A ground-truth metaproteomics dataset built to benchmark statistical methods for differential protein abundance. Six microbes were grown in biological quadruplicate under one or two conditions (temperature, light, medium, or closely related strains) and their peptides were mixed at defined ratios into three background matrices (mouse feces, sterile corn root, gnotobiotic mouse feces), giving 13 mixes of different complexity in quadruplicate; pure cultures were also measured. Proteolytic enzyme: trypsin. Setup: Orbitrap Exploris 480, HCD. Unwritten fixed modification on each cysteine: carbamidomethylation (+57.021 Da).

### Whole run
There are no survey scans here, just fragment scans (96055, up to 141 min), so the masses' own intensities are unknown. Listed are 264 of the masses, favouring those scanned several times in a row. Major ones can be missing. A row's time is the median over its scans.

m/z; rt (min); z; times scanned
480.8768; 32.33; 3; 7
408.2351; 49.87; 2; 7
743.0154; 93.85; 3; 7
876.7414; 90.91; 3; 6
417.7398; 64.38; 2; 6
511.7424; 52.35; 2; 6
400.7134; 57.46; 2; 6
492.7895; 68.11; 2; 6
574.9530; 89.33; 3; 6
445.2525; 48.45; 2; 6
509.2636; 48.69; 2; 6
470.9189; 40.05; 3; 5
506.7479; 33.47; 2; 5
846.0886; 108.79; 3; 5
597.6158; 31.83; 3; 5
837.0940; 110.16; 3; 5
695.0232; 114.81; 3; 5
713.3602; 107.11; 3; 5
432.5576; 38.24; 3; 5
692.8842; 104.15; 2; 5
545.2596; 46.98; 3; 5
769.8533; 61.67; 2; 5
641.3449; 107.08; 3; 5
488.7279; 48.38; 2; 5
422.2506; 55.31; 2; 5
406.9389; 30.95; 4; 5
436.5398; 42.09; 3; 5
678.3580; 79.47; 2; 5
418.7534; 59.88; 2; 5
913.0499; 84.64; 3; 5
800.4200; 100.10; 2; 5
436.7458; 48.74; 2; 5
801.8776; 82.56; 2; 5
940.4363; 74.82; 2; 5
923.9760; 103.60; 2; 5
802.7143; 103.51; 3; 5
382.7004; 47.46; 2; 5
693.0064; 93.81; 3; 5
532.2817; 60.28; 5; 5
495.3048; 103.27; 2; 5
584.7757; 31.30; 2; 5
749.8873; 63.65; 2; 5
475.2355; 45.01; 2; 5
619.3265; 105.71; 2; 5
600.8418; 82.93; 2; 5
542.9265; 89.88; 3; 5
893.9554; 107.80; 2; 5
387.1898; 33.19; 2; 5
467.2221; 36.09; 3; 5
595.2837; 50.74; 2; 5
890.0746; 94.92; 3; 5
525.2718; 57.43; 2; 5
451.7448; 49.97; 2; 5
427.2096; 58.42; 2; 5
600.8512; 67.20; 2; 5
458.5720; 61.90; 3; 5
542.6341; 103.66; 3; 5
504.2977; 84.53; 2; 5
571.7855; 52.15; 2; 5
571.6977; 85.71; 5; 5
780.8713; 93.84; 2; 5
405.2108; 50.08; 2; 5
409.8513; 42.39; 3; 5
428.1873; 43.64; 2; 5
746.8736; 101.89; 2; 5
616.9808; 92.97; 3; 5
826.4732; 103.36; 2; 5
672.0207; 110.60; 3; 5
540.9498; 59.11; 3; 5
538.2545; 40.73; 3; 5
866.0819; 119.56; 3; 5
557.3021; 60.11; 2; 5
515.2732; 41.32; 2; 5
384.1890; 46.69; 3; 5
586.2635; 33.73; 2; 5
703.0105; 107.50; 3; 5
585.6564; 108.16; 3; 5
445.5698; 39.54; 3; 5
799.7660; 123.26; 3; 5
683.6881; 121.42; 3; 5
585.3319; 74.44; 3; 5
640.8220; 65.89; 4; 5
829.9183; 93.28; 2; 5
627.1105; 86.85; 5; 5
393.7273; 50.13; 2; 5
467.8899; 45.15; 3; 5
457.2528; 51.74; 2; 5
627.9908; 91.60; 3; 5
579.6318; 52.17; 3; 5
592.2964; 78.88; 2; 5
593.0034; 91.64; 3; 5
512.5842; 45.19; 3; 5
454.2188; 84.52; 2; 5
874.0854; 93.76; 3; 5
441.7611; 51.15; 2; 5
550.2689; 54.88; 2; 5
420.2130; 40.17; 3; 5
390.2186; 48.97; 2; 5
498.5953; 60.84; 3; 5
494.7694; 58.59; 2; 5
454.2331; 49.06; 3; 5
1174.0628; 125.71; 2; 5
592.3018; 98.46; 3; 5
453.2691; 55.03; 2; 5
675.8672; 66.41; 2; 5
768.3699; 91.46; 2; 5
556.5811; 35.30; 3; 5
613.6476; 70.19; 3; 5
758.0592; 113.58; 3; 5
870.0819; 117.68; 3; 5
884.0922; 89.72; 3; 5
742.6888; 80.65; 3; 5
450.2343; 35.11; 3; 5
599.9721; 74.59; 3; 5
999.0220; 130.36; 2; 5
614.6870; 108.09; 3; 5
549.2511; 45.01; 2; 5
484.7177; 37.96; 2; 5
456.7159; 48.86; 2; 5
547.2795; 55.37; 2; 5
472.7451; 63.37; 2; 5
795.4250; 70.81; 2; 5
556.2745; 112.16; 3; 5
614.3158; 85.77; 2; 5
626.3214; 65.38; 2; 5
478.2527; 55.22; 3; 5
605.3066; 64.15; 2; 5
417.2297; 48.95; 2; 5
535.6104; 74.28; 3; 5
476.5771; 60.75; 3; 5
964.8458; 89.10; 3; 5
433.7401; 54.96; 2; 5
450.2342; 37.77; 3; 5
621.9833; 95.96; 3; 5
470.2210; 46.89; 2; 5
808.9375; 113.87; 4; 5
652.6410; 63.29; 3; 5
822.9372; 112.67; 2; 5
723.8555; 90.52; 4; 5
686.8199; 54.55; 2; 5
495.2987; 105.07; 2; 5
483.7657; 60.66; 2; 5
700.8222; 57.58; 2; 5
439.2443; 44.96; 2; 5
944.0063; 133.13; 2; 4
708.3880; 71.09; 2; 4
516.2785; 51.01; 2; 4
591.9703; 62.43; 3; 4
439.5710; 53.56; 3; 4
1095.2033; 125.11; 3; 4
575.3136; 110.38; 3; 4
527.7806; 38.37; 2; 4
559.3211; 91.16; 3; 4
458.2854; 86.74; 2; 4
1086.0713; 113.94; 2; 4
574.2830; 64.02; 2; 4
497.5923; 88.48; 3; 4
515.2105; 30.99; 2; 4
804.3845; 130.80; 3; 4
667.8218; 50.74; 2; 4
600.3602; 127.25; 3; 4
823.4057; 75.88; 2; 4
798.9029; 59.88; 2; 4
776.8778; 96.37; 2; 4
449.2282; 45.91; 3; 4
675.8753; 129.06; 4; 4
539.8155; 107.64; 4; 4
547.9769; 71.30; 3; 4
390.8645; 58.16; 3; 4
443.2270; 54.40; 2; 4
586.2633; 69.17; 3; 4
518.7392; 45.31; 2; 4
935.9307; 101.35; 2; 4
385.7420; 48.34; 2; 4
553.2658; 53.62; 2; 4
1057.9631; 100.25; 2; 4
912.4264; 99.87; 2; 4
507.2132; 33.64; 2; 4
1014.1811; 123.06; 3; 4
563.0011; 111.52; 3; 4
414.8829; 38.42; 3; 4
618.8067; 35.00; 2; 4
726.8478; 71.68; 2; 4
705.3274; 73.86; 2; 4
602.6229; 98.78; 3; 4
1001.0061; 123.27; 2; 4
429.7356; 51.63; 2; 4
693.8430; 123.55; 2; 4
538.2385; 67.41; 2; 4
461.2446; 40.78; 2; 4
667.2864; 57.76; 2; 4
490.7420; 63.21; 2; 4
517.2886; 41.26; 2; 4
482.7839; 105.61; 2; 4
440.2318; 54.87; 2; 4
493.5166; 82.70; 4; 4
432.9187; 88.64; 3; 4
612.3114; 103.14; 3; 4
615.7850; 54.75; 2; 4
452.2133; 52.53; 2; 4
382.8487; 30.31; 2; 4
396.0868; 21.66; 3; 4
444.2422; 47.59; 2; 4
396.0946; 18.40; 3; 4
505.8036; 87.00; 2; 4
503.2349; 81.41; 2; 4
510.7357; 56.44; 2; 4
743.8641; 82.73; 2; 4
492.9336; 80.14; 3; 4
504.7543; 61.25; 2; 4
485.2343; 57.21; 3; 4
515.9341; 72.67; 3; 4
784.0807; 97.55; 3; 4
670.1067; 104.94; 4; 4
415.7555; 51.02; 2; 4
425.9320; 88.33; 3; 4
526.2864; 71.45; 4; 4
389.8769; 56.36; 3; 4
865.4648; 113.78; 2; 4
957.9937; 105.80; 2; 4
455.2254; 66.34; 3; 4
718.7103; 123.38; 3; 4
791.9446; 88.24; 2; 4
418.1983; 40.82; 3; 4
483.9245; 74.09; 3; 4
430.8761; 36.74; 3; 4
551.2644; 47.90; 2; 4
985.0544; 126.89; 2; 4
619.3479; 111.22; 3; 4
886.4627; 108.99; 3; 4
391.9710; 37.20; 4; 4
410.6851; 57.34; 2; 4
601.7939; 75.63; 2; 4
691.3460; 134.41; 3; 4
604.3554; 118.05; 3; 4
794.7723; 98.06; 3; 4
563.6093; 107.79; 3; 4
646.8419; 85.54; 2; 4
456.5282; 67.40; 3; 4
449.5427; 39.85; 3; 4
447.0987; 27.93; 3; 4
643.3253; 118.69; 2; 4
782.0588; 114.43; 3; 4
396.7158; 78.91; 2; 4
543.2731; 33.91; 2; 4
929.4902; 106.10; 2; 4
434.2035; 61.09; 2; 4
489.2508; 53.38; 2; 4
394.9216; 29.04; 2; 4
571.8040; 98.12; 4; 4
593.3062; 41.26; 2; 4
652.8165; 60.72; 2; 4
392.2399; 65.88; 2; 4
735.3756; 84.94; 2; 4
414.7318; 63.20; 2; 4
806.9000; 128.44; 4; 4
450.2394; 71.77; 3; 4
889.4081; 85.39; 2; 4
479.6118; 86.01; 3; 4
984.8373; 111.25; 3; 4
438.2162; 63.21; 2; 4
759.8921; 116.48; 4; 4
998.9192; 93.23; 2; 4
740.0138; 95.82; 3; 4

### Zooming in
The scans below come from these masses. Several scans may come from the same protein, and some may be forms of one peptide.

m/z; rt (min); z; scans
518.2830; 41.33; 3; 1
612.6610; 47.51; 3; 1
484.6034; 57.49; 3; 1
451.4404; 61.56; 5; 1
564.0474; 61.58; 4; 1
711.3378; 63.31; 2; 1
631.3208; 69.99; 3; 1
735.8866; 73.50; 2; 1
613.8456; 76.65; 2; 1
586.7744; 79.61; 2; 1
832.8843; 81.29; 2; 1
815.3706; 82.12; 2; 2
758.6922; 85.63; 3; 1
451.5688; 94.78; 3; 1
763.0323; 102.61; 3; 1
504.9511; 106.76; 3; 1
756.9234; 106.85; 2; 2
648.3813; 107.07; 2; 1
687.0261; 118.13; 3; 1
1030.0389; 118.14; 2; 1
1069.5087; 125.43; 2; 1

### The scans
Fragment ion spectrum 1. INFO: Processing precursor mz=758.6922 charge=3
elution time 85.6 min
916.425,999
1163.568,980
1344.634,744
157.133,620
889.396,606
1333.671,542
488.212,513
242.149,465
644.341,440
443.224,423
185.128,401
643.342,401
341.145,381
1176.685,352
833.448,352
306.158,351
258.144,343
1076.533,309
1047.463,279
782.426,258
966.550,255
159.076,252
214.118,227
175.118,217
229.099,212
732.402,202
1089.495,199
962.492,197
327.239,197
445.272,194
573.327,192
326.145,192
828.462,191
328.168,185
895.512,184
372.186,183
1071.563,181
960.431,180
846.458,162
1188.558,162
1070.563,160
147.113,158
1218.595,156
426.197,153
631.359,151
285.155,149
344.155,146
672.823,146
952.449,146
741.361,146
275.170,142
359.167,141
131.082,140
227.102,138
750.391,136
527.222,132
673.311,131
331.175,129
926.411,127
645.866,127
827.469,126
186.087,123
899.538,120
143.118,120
Annotation:
- y1+ +R, 175.118
- y2+ +M, 306.158
- y7+, 889.396
- y8+ +A, 960.431
- y9+ +S, 1047.463
- y12+ +PSL, 1344.634
- y12++, 672.823
- y17++, 916.425
- b2+ +SA, 159.076
- b3+ +V, 258.144
- b4+ +N, 372.186
- b5+ +A, 443.224
- b5-NH3+, 426.197
- a2+, 131.082
- int(AVN), 285.155
- int(PGGFE), 488.212
Best candidate: SAVNAPGGFEPSLSAPYAHDMR (probable, 90%)
Another precursor seems to contribute: AIGLSNETTWGIQK (2+), giving y1+ 147.113, b2+ 185.128, b3+ 242.149, y2+ 275.170, y4+ 445.272, y6+ 732.402, y7+ 833.448, y8+ 962.492, y9+ 1076.533, y10+ 1163.568, y12+ 1333.671

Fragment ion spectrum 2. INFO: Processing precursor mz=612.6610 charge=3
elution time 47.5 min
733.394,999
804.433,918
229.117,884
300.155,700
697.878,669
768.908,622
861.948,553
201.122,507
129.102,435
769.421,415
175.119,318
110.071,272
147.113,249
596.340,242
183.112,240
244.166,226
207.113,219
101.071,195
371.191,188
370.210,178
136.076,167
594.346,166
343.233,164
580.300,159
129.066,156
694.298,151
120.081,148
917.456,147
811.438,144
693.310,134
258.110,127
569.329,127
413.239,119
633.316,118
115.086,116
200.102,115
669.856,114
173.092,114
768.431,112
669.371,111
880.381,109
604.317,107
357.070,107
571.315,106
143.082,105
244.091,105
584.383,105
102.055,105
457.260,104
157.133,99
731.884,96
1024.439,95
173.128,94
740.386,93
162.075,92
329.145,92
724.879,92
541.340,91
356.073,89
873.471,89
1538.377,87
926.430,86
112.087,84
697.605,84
Annotation:
- y1+ +K, 147.113
- y3+ +PV, 343.233
- y7+, 768.431
- y12++, 669.371
- y13++ +G, 697.878
- y14++ +A, 733.394
- y15++ +A, 768.908
- y16++ +A, 804.433
- y17++ +D, 861.948
- b2+ +LD, 229.117
- b3+ +A, 300.155
- b4+ +A, 371.191
- y1-H2O+, 129.102
- y14-NH3++, 724.879
- a2+, 201.122
- int(AG-CO), 101.071
- int(AA-CO), 115.086
- int(AG), 129.066
- int(AA), 143.082
- int(AAG), 200.102
- int(DAA), 258.110
- int(DAAA), 329.145
- immonium E, 102.055
- immonium R-NH3, 112.087
Best candidate: LDAAAGNGELRPGRDPVK (secure, 99%)

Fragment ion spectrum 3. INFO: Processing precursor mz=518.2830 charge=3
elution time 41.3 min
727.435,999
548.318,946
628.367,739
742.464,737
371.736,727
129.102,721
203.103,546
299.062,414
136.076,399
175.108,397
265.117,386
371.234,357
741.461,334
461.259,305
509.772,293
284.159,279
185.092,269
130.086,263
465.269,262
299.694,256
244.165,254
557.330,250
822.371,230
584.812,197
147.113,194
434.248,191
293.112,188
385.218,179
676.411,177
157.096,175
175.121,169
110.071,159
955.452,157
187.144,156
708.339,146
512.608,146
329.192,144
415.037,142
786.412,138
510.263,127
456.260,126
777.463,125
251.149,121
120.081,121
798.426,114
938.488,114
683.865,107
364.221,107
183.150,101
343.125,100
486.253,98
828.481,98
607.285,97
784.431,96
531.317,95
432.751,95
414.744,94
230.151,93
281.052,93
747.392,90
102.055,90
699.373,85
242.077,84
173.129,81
Annotation:
- y1+ +R, 175.121
- y3+ +PG, 329.192
- y5++ +LR, 299.694
- y6+ +E, 727.435
- y6++, 364.221
- y7+ +G, 784.431
- y12++, 584.812
- b3+ +RLD, 385.218
- b4+ +A, 456.260
- b10+, 955.452
- y9-NH3+, 938.488
- b5-NH3+, 510.263
- p-NH3+++, 512.608
- immonium E, 102.055
Best candidate: RLDAAAGNGELRPGR (secure, 99%)

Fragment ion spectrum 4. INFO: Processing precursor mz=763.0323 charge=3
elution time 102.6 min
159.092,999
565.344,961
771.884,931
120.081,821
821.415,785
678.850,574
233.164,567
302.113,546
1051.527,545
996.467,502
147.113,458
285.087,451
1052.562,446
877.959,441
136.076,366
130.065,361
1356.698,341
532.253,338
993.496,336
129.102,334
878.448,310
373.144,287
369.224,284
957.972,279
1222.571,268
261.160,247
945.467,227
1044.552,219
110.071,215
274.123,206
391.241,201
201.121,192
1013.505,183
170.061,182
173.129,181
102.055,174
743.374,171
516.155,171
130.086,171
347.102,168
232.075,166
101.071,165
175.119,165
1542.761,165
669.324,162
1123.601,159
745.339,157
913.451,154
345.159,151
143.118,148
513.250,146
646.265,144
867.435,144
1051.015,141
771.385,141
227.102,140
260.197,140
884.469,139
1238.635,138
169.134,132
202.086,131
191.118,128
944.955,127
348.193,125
Annotation:
- y1+ +K, 147.113
- y2+ +I, 260.197
- y3+ +M, 391.241
- y9+, 1044.552
- y12+ +PTN, 1356.698
- y12++, 678.850
- y13++ +E, 743.374
- y14+ +G, 1542.761
- y14++, 771.884
- y15++ +V, 821.415
- y16++ +L, 877.959
- y17++ +C, 957.972
- y18++ +A, 993.496
- y19++ +D, 1051.015
- b2+ +WD, 302.113
- b5+ +ACL, 646.265
- b6+ +V, 745.339
- y1-H2O+, 129.102
- y1-NH3+, 130.086
- a2+, 274.123
- a3+, 345.159
- int(EP), 227.102
- int(AC), 232.075
- int(DAC), 347.102
- immonium E, 102.055
- immonium W, 159.092
Best candidate: WDACLVGEPTNPDRLGDMIK (secure, 99%)
Another precursor seems to contribute: ARGPDLDAAEPEPVAGGIPDVSGESVPVPPR (4+), giving y1+ 175.119, y3+ 369.224, y5+ 565.344, b9+ 867.435, b12+ 1222.571, y12+ 1238.635

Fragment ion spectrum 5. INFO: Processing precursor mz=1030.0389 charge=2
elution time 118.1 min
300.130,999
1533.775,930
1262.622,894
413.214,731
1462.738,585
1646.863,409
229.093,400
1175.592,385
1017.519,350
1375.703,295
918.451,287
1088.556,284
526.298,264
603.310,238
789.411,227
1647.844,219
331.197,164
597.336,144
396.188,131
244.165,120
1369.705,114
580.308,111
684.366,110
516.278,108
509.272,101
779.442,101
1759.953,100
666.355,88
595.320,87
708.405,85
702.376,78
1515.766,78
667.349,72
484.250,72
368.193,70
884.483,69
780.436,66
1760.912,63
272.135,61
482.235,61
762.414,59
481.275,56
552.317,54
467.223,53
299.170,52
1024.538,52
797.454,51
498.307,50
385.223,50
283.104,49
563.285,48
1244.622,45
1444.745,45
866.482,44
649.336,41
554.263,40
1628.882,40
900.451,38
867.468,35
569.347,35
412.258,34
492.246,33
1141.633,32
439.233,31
Annotation:
- y2+ +PK, 244.165
- y3+ +S, 331.197
- y5+ +GQ, 516.278
- y6+ +S, 603.310
- y7+ +V, 702.376
- y8+ +S, 789.411
- y9+ +E, 918.451
- y10+ +V, 1017.519
- y11+ +A, 1088.556
- y12+ +S, 1175.592
- y13+ +S, 1262.622
- y14+ +L, 1375.703
- y15+ +S, 1462.738
- y16+ +A, 1533.775
- y17+ +I, 1646.863
- y18+ +L, 1759.953
- b2+ +NN, 229.093
- b3+ +A, 300.130
- b4+ +L, 413.214
- b5+ +I, 526.298
- b6+ +A, 597.336
- b7+ +S, 684.366
- b8+ +L, 797.454
- b9+ +S, 884.483
- y9-H2O+, 900.451
- y13-H2O+, 1244.622
- y16-H2O+, 1515.766
- b3-NH3+, 283.104
- b4-NH3+, 396.188
- b6-NH3+, 580.308
- b7-H2O+, 666.355
- b8-H2O+, 779.442
- b9-H2O+, 866.482
- b11-H2O+, 1024.538
- a3+, 272.135
- a5+, 498.307
- int(NAL), 299.170
- int(NALI), 412.258
Best candidate: NNALIASLSSAVESVSGQSPK (secure, 99%)

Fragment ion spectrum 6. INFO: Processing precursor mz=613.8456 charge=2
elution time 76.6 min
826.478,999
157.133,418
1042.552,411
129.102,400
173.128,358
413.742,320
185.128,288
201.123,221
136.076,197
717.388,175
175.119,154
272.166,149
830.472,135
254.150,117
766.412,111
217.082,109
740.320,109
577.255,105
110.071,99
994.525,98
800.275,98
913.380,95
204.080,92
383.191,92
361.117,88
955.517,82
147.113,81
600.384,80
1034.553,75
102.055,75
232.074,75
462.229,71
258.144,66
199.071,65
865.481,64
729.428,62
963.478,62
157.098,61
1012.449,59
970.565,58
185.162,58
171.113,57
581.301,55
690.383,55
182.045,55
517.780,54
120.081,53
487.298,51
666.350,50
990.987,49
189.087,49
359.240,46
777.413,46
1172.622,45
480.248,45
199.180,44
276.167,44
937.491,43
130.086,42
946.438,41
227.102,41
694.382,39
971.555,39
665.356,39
Annotation:
- y1+ +R, 175.119
- y3+ +AL, 359.240
- y4+ +Q, 487.298
- y5+ +L, 600.384
- y6+ +E, 729.428
- y7+ +P, 826.478
- y7++, 413.742
- y8+ +E, 955.517
- y9+ +S, 1042.552
- b2+ +AL, 185.128
- b3-H2O+, 254.150
- b4-H2O+, 383.191
- b5-H2O+, 480.248
- b10-H2O+, 1034.553
- a2+, 157.133
- int(LS-CO), 173.128
- int(SE-CO), 189.087
- int(SE-H2O), 199.071
- int(LS), 201.123
- int(SE), 217.082
- int(EP), 227.102
- immonium E, 102.055
Best candidate: ALSEPELQALR (probable, 90%)
Another precursor seems to contribute: CAEVTEFTLR (2+), giving b2+ 232.074, b3+ 361.117, y6+ 766.412, y7+ 865.481, y8+ 994.525

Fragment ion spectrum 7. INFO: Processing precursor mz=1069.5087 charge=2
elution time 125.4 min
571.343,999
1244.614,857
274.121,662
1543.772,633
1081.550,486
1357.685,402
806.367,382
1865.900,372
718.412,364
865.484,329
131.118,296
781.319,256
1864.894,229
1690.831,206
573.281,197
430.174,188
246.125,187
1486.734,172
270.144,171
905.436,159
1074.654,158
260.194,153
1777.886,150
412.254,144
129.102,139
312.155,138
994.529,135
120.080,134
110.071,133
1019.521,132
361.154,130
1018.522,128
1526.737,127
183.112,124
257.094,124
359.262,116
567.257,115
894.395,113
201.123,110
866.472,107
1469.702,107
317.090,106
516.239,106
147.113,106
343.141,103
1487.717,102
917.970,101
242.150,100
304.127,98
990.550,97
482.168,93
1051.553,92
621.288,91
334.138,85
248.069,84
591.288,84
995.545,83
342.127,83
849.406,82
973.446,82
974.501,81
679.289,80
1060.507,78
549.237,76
Annotation:
- y1+ +K, 147.113
- y2+ +I, 260.194
- y3+ +V, 359.262
- y5+ +PD, 571.343
- y6+ +F, 718.412
- y7+ +F, 865.484
- y8+ +E, 994.529
- y9+ +S, 1081.550
- y10+ +Y, 1244.614
- y11+ +I, 1357.685
- y12+ +E, 1486.734
- y13+ +G, 1543.772
- y14+ +F, 1690.831
- y15+ +S, 1777.886
- y16+ +S, 1864.894
- b2+ +IC, 274.121
- b3+ +S, 361.154
- b7+, 781.319
- b8+ +I, 894.395
- y1-H2O+, 129.102
- y12-NH3+, 1469.702
- y13-NH3+, 1526.737
- b3-H2O+, 343.141
- b4-H2O+, 430.174
- a2+, 246.125
- p-H2O++, 1060.507
- int(CS), 248.069
- int(PDV), 312.155
- int(FGE), 334.138
- int(CSSF), 482.168
- immonium F, 120.080
- y16+ iso1, 1865.900
Best candidate: ICSSFGEIYSEFFPDVIK (secure, 99%)

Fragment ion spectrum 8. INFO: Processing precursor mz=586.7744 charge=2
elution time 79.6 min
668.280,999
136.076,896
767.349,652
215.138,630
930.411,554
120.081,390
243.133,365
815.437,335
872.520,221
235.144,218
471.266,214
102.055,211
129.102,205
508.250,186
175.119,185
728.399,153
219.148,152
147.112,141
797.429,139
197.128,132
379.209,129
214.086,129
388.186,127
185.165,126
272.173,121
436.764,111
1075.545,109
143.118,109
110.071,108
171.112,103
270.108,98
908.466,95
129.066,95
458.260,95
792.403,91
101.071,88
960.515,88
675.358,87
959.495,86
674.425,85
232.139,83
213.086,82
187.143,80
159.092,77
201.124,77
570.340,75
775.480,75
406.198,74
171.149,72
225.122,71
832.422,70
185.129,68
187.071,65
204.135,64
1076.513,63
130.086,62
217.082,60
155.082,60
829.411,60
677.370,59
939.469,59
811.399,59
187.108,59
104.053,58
Annotation:
- y1+ +R, 175.119
- y2+ +G, 232.139
- y3+ +F, 379.209
- y4+ +E, 508.250
- y5+ +C, 668.280
- y6+ +V, 767.349
- y7+ +Y, 930.411
- b2+ +EL, 243.133
- b3+ +Y, 406.198
- b2-H2O+, 225.122
- b3-H2O+, 388.186
- a1+, 102.055
- a2+, 215.138
- immonium F, 120.081
- immonium Y, 136.076
Best candidate: ELYVCEFGR (secure, 99%)

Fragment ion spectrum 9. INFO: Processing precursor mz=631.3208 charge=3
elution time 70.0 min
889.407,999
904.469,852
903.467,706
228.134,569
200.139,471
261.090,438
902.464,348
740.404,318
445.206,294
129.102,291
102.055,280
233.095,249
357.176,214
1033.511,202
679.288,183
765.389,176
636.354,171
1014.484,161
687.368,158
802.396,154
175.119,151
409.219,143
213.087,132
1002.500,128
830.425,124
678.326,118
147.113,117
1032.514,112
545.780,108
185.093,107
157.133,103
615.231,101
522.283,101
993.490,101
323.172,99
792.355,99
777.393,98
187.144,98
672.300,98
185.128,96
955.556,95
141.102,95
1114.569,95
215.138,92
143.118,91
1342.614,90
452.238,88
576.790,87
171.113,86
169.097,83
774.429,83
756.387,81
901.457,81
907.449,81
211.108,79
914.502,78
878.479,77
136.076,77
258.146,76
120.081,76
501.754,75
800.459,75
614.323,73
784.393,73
Annotation:
- y1+ +R, 175.119
- y3+ +YA, 409.219
- y5+ +NL, 636.354
- y6+ +E, 765.389
- y7+ +I, 878.479
- y8+ +D, 993.490
- y9++ +P, 545.780
- b5++, 258.146
- b8+ +EGT, 802.396
- b10+ +PD, 1014.484
- b3-H2O++, 141.102
- b8-H2O+, 784.393
- immonium E, 102.055
- immonium Y, 136.076
Best candidate: VKASEEGTPDIENLYAR (probable, 90%)
Another precursor seems to contribute: KATTVGEINEAVM[+15.9949]AAANGK (3+), giving y1+ 147.113, b2+ 200.139, y7+ 678.326, b7+ 687.368, y8+ 777.393, b11+ 1114.569

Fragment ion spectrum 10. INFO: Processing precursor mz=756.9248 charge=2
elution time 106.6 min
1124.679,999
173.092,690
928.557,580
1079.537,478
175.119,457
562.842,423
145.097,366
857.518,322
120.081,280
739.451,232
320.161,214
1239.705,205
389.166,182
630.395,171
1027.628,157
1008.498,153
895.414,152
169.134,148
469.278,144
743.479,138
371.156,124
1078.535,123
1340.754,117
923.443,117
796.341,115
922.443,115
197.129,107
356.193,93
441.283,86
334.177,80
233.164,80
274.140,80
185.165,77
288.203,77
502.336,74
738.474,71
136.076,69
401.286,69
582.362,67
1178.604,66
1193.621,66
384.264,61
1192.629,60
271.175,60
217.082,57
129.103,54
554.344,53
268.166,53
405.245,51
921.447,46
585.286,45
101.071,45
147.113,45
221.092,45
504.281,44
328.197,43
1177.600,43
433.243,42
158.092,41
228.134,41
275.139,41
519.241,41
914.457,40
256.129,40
Annotation:
- y1+ +R, 175.119
- y2+ +I, 288.203
- y3+ +L, 401.286
- y4+ +T, 502.336
- y5+ +Q, 630.395
- y6+ +L, 743.479
- y7+ +N, 857.518
- y8+ +A, 928.557
- y9+ +V, 1027.628
- y10+ +P, 1124.679
- y10++, 562.842
- y11+ +D, 1239.705
- y12+ +T, 1340.754
- b2+ +TA, 173.092
- b3+ +T, 274.140
- b4+ +D, 389.166
- b6+ +PV, 585.286
- y1-NH3+, 158.092
- y2-NH3+, 271.175
- y3-NH3+, 384.264
- b3-H2O+, 256.129
- b4-H2O+, 371.156
- a2+, 145.097
- int(PV-CO), 169.134
- int(PV), 197.129
- int(TD), 217.082
- int(NL), 228.134
- int(PVA), 268.166
- int(NLQ), 356.193
- immonium Q, 101.071
Best candidate: TATDPVANLQTLIR (secure, 99%)

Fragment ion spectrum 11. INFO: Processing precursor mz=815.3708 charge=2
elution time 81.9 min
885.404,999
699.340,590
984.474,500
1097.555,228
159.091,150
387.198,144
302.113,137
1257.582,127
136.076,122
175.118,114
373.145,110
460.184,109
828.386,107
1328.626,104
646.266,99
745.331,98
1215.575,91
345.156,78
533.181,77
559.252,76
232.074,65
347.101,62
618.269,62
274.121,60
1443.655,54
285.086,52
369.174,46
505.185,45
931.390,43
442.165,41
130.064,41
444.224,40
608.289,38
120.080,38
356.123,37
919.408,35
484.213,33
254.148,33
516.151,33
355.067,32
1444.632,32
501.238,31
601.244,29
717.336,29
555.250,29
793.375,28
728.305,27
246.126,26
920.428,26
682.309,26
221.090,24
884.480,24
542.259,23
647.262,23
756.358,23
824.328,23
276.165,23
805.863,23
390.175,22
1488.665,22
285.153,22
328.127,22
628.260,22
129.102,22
Against scan 4, the neutral mass is about 657.35 Da lighter. The peaks in common include that scan's b2+, b5+ and b6+. Shifted by that mass: that scan's y9+ to 387.198 (y3+ here), y12+ to 699.340 (y6+ here), y14+ to 885.404 (y8+ here).
Annotation:
- y1+ +R, 175.118
- y3+ +PD, 387.198
- y4+ +N, 501.238
- y6+ +PT, 699.340
- y7+ +E, 828.386
- y8+ +G, 885.404
- y9+ +V, 984.474
- y10+ +L, 1097.555
- y11+ +C, 1257.582
- y12+ +A, 1328.626
- y13+ +D, 1443.655
- b2+ +WD, 302.113
- b3+ +A, 373.145
- b4+ +C, 533.181
- b5+ +L, 646.266
- b6+ +V, 745.331
- b8+ +GE, 931.390
- y4-NH3+, 484.213
- y6-NH3+, 682.309
- b5-H2O+, 628.260
- a2+, 274.121
- a3+, 345.156
- a4+, 505.185
- a5+, 618.269
- a6+, 717.336
- int(AC), 232.074
- int(DAC), 347.101
- int(ACLV), 444.224
- int(DACL), 460.184
- immonium W, 159.091
Best candidate: WDACLVGEPTNPDR (secure, 99%)

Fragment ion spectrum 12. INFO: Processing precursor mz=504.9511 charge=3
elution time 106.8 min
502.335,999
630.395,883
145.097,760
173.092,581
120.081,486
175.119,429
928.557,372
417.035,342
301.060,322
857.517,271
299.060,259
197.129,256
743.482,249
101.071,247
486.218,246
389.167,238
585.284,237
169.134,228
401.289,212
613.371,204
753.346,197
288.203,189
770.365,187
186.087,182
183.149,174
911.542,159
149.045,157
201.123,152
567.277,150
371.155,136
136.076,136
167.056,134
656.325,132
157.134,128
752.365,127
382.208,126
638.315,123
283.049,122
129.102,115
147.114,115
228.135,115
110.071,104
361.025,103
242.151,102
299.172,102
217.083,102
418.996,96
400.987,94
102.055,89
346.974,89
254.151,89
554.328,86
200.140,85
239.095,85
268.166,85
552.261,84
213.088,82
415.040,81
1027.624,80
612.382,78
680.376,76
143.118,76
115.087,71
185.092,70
Same neutral mass as scan 10, at another charge and at about the same time. Shared peaks include that scan's y2+, y3+, y4+, y5+, y6+, y7+, y8+ and y9+.
Annotation:
- y1+ +R, 175.119
- y2+ +I, 288.203
- y3+ +L, 401.289
- y4+ +T, 502.335
- y5+ +Q, 630.395
- y6+ +L, 743.482
- y7+ +N, 857.517
- y8+ +A, 928.557
- y9+ +V, 1027.624
- b2+ +TA, 173.092
- b4+ +TD, 389.167
- b5+ +P, 486.218
- b6+ +V, 585.284
- b7+ +A, 656.325
- b8+ +N, 770.365
- y5-H2O+, 612.382
- y5-NH3+, 613.371
- y8-NH3+, 911.542
- y10-NH3++, 554.328
- b4-H2O+, 371.155
- b6-H2O+, 567.277
- b7-H2O+, 638.315
- b8-H2O+, 752.365
- b8-NH3+, 753.346
- a2+, 145.097
- int(PV-CO), 169.134
- int(DP-CO), 185.092
- int(AN), 186.087
- int(PV), 197.129
- int(NL-CO), 200.140
- int(DP), 213.088
- int(TD), 217.083
- int(NL), 228.135
- int(LQ), 242.151
- int(PVA), 268.166
- int(ANL), 299.172
- int(PVAN), 382.208
- immonium Q, 101.071
Best candidate: TATDPVANLQTLIR (secure, 99%)

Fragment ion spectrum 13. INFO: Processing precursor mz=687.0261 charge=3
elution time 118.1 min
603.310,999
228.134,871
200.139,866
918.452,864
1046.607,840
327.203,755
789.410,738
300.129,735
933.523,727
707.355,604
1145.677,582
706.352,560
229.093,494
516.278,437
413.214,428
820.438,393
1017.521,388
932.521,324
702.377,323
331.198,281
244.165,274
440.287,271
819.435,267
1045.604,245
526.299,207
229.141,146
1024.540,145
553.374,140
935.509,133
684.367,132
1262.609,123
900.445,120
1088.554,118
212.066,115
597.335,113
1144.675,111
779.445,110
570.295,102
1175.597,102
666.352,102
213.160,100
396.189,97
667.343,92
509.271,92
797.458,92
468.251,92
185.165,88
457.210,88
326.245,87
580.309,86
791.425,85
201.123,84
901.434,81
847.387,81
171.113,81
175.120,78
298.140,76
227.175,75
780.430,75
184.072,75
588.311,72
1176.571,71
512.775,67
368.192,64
Same neutral mass as scan 5, at another charge and at about the same time. The peaks in common include that scan's y5+, y6+, y7+, y8+, y9+, y10+, y11+ and y12+.
Annotation:
- y2+ +PK, 244.165
- y3+ +S, 331.198
- y5+ +GQ, 516.278
- y6+ +S, 603.310
- y7+ +V, 702.377
- y8+ +S, 789.410
- y9+ +E, 918.452
- y10+ +V, 1017.521
- y11+ +A, 1088.554
- y12+ +S, 1175.597
- b2+ +NN, 229.093
- b3+ +A, 300.129
- b4+ +L, 413.214
- b5+ +I, 526.299
- b6+ +A, 597.335
- b7+ +S, 684.367
- b8+ +L, 797.458
- y9-H2O+, 900.445
- y9-NH3+, 901.434
- b2-NH3+, 212.066
- b4-NH3+, 396.189
- b6-NH3+, 580.309
- b7-H2O+, 666.352
- b7-NH3+, 667.343
- b8-H2O+, 779.445
- b8-NH3+, 780.430
- b11-H2O+, 1024.540
- int(AV), 171.113
- int(SL), 201.123
- int(LI), 227.175
Best candidate: NNALIASLSSAVESVSGQSPK (secure, 99%)
Another precursor seems to contribute: NIVIIIPSFAER (2+), giving y1+ 175.120, b2+ 228.134, b3+ 327.203, b4+ 440.287, b5+ 553.374, y6+ 706.352, y7+ 819.435, y8+ 932.521, y9+ 1045.604, y10+ 1144.675

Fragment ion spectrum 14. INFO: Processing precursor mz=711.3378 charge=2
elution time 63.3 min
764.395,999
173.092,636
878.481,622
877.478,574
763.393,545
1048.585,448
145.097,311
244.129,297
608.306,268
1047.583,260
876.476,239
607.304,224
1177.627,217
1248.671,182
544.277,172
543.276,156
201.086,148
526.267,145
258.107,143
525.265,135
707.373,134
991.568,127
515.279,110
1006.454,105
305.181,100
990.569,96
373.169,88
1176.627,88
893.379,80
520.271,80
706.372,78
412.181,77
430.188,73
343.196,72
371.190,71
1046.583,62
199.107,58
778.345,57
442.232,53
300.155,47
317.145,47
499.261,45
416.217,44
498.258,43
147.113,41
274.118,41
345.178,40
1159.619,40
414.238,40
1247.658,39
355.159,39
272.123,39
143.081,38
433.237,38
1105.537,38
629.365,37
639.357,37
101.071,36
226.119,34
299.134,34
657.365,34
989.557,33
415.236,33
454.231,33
Annotation:
- y7+, 778.345
- y8+ +D, 893.379
- y9+ +L, 1006.454
- y10+ +V, 1105.537
- b4+, 317.145
- b5+ +V, 416.217
- y5-NH3+, 544.277
- b4-H2O+, 299.134
Best candidate: GSTAVLDGCIEGSR (probable, 90%)
Another precursor seems to contribute: TAAEGLIGVSSQGTK (2+), giving y1+ 147.113, b2+ 173.092, b3+ 244.129, y3+ 305.181, b4+ 373.169, y4+ 433.237, y5+ 520.271, b6+ 543.276, y6+ 607.304, y7+ 706.372, y8+ 763.393, y9+ 876.476, y10+ 989.557, y11+ 1046.583

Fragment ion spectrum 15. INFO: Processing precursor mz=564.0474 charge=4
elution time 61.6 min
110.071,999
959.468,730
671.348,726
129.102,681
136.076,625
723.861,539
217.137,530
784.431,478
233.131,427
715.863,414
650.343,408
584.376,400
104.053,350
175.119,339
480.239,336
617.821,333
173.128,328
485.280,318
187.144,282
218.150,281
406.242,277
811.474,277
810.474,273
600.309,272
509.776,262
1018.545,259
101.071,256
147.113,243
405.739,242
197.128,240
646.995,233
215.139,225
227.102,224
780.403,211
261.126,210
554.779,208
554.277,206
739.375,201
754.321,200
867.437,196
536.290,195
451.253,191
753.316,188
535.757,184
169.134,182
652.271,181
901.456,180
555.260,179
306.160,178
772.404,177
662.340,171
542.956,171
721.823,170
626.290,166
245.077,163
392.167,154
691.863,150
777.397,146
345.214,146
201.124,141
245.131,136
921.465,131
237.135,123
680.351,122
Annotation:
- y1+ +R, 175.119
- y4+ +NPV, 485.280
- y5+ +D, 600.309
- y6+ +A, 671.348
- y7+ +L, 784.431
- y9+ +PH, 1018.545
- y9++, 509.776
- y12++ +AAY, 662.340
- y17++, 901.456
- y18+++ +H, 646.995
- b2+ +IT, 215.139
- b11++, 536.290
- b12++ +Y, 617.821
- b2-H2O+, 197.128
- a2+, 187.144
- immonium Q, 101.071
- immonium H, 110.071
- immonium Y, 136.076
Best candidate: ITVHGVQGHAAYPHLADNPVR selected as M+1 (secure, 99%)

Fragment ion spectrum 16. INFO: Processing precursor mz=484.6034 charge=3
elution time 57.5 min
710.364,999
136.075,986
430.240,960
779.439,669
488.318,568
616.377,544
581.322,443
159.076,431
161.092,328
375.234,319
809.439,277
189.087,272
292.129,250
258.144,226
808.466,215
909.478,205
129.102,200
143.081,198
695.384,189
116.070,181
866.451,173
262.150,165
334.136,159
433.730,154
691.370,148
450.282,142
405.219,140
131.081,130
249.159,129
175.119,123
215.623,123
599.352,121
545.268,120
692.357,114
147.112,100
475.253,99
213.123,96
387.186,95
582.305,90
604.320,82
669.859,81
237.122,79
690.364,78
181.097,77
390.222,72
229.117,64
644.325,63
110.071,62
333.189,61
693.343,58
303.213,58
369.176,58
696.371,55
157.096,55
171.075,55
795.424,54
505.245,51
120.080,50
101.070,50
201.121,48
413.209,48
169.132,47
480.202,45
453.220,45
Annotation:
- y1+ +R, 175.119
- y3+ +GT, 333.189
- y4+ +P, 430.240
- y4++, 215.623
- y5+ +D, 545.268
- y12++, 669.859
- b6+, 695.384
- b7+ +L, 808.466
- y11-NH3++, 604.320
Best candidate: INDRPVLVDPGTR (secure, 99%)
Another precursor seems to contribute: STYQILSR (2+), giving b2+ 189.087, y2+ 262.150, y3+ 375.234, y4+ 488.318, y5+ 616.377, y6+ 779.439

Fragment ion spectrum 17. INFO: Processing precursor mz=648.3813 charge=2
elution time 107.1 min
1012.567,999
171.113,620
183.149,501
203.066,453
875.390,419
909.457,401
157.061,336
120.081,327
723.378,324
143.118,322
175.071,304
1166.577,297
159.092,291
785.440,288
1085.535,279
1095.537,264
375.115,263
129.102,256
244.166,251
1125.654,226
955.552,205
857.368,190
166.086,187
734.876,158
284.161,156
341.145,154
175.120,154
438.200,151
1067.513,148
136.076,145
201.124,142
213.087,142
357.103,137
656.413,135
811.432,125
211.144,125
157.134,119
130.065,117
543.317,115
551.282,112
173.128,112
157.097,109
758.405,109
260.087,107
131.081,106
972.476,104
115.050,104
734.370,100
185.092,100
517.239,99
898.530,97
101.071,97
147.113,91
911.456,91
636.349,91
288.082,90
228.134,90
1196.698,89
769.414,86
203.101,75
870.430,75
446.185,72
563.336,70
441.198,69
Annotation:
- y1+ +K, 147.113
- y2+ +P, 244.166
- y5+ +GEL, 543.317
- y7+ +EL, 785.440
- y8+ +L, 898.530
- y9+ +G, 955.552
- y10+ +G, 1012.567
- y11+ +I, 1125.654
- y11++, 563.336
- y12+ +A, 1196.698
- b2+ +VA, 171.113
- y1-H2O+, 129.102
- a2+, 143.118
- int(IGG), 228.134
Best candidate: VAIGGLELGELPK (secure, 99%)
Another precursor seems to contribute: SDGDVTTVAWWSAFKDR (3+), giving y1+ 175.120, b2+ 203.066, b3+ 260.087, b4+ 375.115, y5+ 636.349, y6+ 723.378, y7+ 909.457, y8+ 1095.537, y9+ 1166.577

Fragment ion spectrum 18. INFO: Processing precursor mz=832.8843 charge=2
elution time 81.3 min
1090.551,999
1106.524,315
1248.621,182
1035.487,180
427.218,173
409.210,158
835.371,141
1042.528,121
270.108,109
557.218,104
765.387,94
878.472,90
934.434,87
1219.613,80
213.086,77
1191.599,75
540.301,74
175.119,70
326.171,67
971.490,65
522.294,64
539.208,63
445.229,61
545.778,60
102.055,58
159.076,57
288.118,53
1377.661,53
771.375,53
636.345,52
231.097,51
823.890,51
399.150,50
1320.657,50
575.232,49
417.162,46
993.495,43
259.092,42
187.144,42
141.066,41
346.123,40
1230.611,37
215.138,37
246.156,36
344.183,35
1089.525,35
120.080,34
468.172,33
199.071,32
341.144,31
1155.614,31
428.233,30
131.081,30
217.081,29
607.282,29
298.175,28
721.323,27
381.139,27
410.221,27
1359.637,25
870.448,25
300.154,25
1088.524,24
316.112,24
Against scan 9, the neutral mass is about 227.19 Da lighter. Recurring here: that scan's y1+, y5+, y6+, y7+, y8+ and y9++.
Annotation:
- y1+ +R, 175.119
- y2+ +A, 246.156
- y5+ +NLY, 636.345
- y6+ +E, 765.387
- y7+ +I, 878.472
- y8+ +D, 993.495
- y9+ +P, 1090.551
- y9++, 545.778
- y10+ +T, 1191.599
- y11+ +G, 1248.621
- y12+ +E, 1377.661
- b2+ +AS, 159.076
- b3+ +E, 288.118
- b4+ +E, 417.162
- b6+ +GT, 575.232
- y11-H2O+, 1230.611
- b2-H2O+, 141.066
- b3-H2O+, 270.108
- b4-H2O+, 399.150
- b6-H2O+, 557.218
- a2+, 131.081
- p-H2O++, 823.890
- int(SE-H2O), 199.071
- int(PD), 213.086
- int(SE), 217.081
- int(EE-CO), 231.097
- int(EE), 259.092
- int(EEG), 316.112
- int(PDI), 326.171
- int(SEE), 346.123
- int(TPDI), 427.218
- immonium E, 102.055
Best candidate: ASEEGTPDIENLYAR (probable, 90%)

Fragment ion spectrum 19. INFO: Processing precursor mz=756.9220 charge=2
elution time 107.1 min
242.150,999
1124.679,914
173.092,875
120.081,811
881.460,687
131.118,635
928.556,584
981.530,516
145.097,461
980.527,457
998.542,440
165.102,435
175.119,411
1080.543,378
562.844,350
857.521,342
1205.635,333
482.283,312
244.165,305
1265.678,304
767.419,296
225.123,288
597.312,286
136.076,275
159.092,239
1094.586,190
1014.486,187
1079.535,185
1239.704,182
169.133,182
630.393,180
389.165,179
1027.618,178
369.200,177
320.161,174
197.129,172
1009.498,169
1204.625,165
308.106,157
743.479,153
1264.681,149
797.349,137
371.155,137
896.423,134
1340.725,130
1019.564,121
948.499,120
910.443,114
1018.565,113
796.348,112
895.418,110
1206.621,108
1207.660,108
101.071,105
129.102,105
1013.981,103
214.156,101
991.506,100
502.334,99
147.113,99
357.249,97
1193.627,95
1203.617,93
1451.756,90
The same neutral mass as scan 12, in a different charge state and at about the same time. Shared peaks include that scan's b4+, y1+, y4+, y5+, y6+, y7+, y8+ and y9+.
Annotation:
- y1+ +R, 175.119
- y4+ +TLI, 502.334
- y5+ +Q, 630.393
- y6+ +L, 743.479
- y7+ +N, 857.521
- y8+ +A, 928.556
- y9+ +V, 1027.618
- y10+ +P, 1124.679
- y10++, 562.844
- y11+ +D, 1239.704
- b2+ +TA, 173.092
- b4+ +TD, 389.165
- b4-H2O+, 371.155
- a2+, 145.097
- immonium Q, 101.071
Best candidate: TATDPVANLQTLIR (secure, 99%)
Another precursor seems to contribute: LQMGGSDQWGNIVNGIDLGHR (3+), giving b2+ 242.150, y3+ 369.200, y4+ 482.283, y5+ 597.312, y7+ 767.419, y8+ 881.460, y9+ 980.527, y11+ 1207.660, y12+ 1264.681

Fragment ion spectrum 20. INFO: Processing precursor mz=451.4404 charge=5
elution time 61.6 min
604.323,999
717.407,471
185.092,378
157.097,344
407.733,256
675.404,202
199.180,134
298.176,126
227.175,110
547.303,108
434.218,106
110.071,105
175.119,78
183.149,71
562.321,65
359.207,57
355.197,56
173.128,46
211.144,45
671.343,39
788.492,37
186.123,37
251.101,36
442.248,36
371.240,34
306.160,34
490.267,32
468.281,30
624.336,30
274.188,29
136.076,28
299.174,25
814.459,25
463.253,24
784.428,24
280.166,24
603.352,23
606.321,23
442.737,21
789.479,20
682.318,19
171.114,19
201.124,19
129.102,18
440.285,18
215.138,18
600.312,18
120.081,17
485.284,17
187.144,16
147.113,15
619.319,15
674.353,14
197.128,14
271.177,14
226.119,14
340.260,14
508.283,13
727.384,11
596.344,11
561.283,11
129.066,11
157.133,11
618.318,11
Annotation:
- y1+ +R, 175.119
- y2+ +V, 274.188
- y3+ +P, 371.240
- y3++, 186.123
- y4+ +N, 485.284
- y5+ +D, 600.312
- y6+ +A, 671.343
- y7+ +L, 784.428
- b2+ +IT, 215.138
- b5+ +VHG, 508.283
- y11-NH3++, 618.318
- b2-H2O+, 197.128
- b7-H2O+, 717.407
- b7-H2O++, 359.207
- a2+, 187.144
- immonium H, 110.071
- immonium Y, 136.076
Best candidate: ITVHGVQGHAAYPHLADNPVR selected as M+1 (probable, 90%)

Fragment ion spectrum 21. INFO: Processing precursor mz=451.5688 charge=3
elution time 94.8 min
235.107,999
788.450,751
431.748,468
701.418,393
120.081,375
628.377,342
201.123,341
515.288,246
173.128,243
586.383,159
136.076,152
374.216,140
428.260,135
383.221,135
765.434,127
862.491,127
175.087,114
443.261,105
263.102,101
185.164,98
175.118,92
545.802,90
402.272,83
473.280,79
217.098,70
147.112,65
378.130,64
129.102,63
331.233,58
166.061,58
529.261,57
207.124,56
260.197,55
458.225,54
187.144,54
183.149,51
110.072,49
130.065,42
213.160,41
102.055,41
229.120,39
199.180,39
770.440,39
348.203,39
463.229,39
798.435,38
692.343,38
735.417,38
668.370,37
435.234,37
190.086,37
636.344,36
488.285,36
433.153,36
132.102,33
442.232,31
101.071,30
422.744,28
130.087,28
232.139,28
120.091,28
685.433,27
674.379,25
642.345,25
Annotation:
- y1+ +R, 175.118
- y2+ +G, 232.139
- y4+ +PV, 428.260
- y5+ +S, 515.288
- y6+ +L, 628.377
- y7+ +H, 765.434
- y7++, 383.221
- y8+ +P, 862.491
- y8++, 431.748
- y9++ +I, 488.285
- y10++ +D, 545.802
- b2+ +DF, 263.102
- b3+ +D, 378.130
- y7-H2O++, 374.216
- y8-H2O++, 422.744
- a2+, 235.107
- int(LS-CO), 173.128
- int(LS), 201.123
- int(IPH), 348.203
- int(PHLS), 435.234
- int(DIPH), 463.229
- immonium H, 110.072
- immonium F, 120.081
Best candidate: DFDIPHLSPVGR (secure, 99%)

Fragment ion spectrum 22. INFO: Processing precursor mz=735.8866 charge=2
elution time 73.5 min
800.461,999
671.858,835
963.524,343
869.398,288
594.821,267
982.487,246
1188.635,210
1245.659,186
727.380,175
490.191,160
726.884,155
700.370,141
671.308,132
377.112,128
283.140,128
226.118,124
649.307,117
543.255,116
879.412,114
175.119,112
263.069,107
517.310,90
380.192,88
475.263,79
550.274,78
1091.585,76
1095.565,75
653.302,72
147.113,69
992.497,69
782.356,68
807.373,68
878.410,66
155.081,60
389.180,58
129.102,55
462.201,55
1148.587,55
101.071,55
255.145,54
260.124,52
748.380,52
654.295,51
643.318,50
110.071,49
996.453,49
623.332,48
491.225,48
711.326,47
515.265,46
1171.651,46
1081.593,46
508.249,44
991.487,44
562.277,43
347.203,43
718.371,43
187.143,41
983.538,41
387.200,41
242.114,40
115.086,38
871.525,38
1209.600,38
Annotation:
- y1+ +R, 175.119
- y3+ +AT, 347.203
- y5+ +GL, 517.310
- y8+ +PSV, 800.461
- y9+ +Y, 963.524
- y10+ +Q, 1091.585
- y11+ +P, 1188.635
- y11++, 594.821
- y12+ +G, 1245.659
- y12++, 623.332
- y13++ +P, 671.858
- y14++ +G, 700.370
- b3+ +AGP, 226.118
- b4+ +G, 283.140
- b5+ +P, 380.192
- b6+ +Q, 508.249
- b7+ +Y, 671.308
- b6-NH3+, 491.225
- b7-H2O+, 653.302
- a2+, 101.071
- a4+, 255.145
- a7+, 643.318
- p-H2O++, 726.884
- p-NH3++, 727.380
- int(GP), 155.081
- int(PQY), 389.180
- int(PGPQY), 543.255
Best candidate: AGPGPQYPSVGLATR (secure, 99%)
Another precursor seems to contribute: M[+15.9949]DNLLSANYTDAK (2+), giving y1+ 147.113, b2+ 263.069, b3+ 377.112, y6+ 711.326, y8+ 869.398, y9+ 982.487, y10+ 1095.565

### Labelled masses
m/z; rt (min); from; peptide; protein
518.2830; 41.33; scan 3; RLDAAAGNGELRPGR; dapE
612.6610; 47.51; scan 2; LDAAAGNGELRPGRDPVK; dapE
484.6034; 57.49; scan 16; INDRPVLVDPGTR; SH3b domain-containing protein (Q1MDN2)
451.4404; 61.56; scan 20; ITVHGVQGHAAYPHLADNPVR selected as M+1; dapE
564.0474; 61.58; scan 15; ITVHGVQGHAAYPHLADNPVR selected as M+1; dapE
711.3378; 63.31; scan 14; GSTAVLDGCIEGSR; SH3b domain-containing protein (Q1MDN2)
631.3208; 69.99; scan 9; VKASEEGTPDIENLYAR; dapE
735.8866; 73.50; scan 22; AGPGPQYPSVGLATR; SH3b domain-containing protein (Q1MDN2)
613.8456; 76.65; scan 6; ALSEPELQALR; rluB
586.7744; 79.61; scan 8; ELYVCEFGR; fliM
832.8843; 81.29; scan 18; ASEEGTPDIENLYAR; dapE
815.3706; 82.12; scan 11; WDACLVGEPTNPDR; dapE
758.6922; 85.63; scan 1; SAVNAPGGFEPSLSAPYAHDMR; fliM
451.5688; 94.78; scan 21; DFDIPHLSPVGR; rluB
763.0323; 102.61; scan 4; WDACLVGEPTNPDRLGDMIK; dapE
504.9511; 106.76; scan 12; TATDPVANLQTLIR; dapE
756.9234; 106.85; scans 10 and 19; TATDPVANLQTLIR; dapE
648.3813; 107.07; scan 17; VAIGGLELGELPK; rluB
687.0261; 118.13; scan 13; NNALIASLSSAVESVSGQSPK; dapE
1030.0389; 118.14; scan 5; NNALIASLSSAVESVSGQSPK; dapE
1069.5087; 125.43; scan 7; ICSSFGEIYSEFFPDVIK; fliM

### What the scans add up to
- Scans 1, 7 and 8: 3 peptides of Flagellar motor switch protein FliM (fliM, Q1MLF7, Rhizobium johnstonii). These scans cover residues 34-51, 148-169 and 283-291 of its 316 residues.
- Scans 2, 3, 4, 5, 9, 10, 11, 12, 13, 15, 18, 19 and 20: 9 peptides of Succinyl-diaminopimelate desuccinylase (dapE, Q1MM75, Rhizobium johnstonii). These scans cover residues 2-15, 44-60, 162-181, 192-212, 281-299 and 316-336 of its 397 residues.
- Scans 6, 17 and 21: 3 peptides of Pseudouridine synthase (rluB, Q1MCH2, Rhizobium johnstonii). These scans cover residues 114-125, 230-242 and 247-257 of its 268 residues.
- Scans 14, 16 and 22: 3 peptides of SH3b domain-containing protein (RL3457, Q1MDN2, Rhizobium johnstonii). These scans cover residues 70-98 and 219-231 of its 238 residues.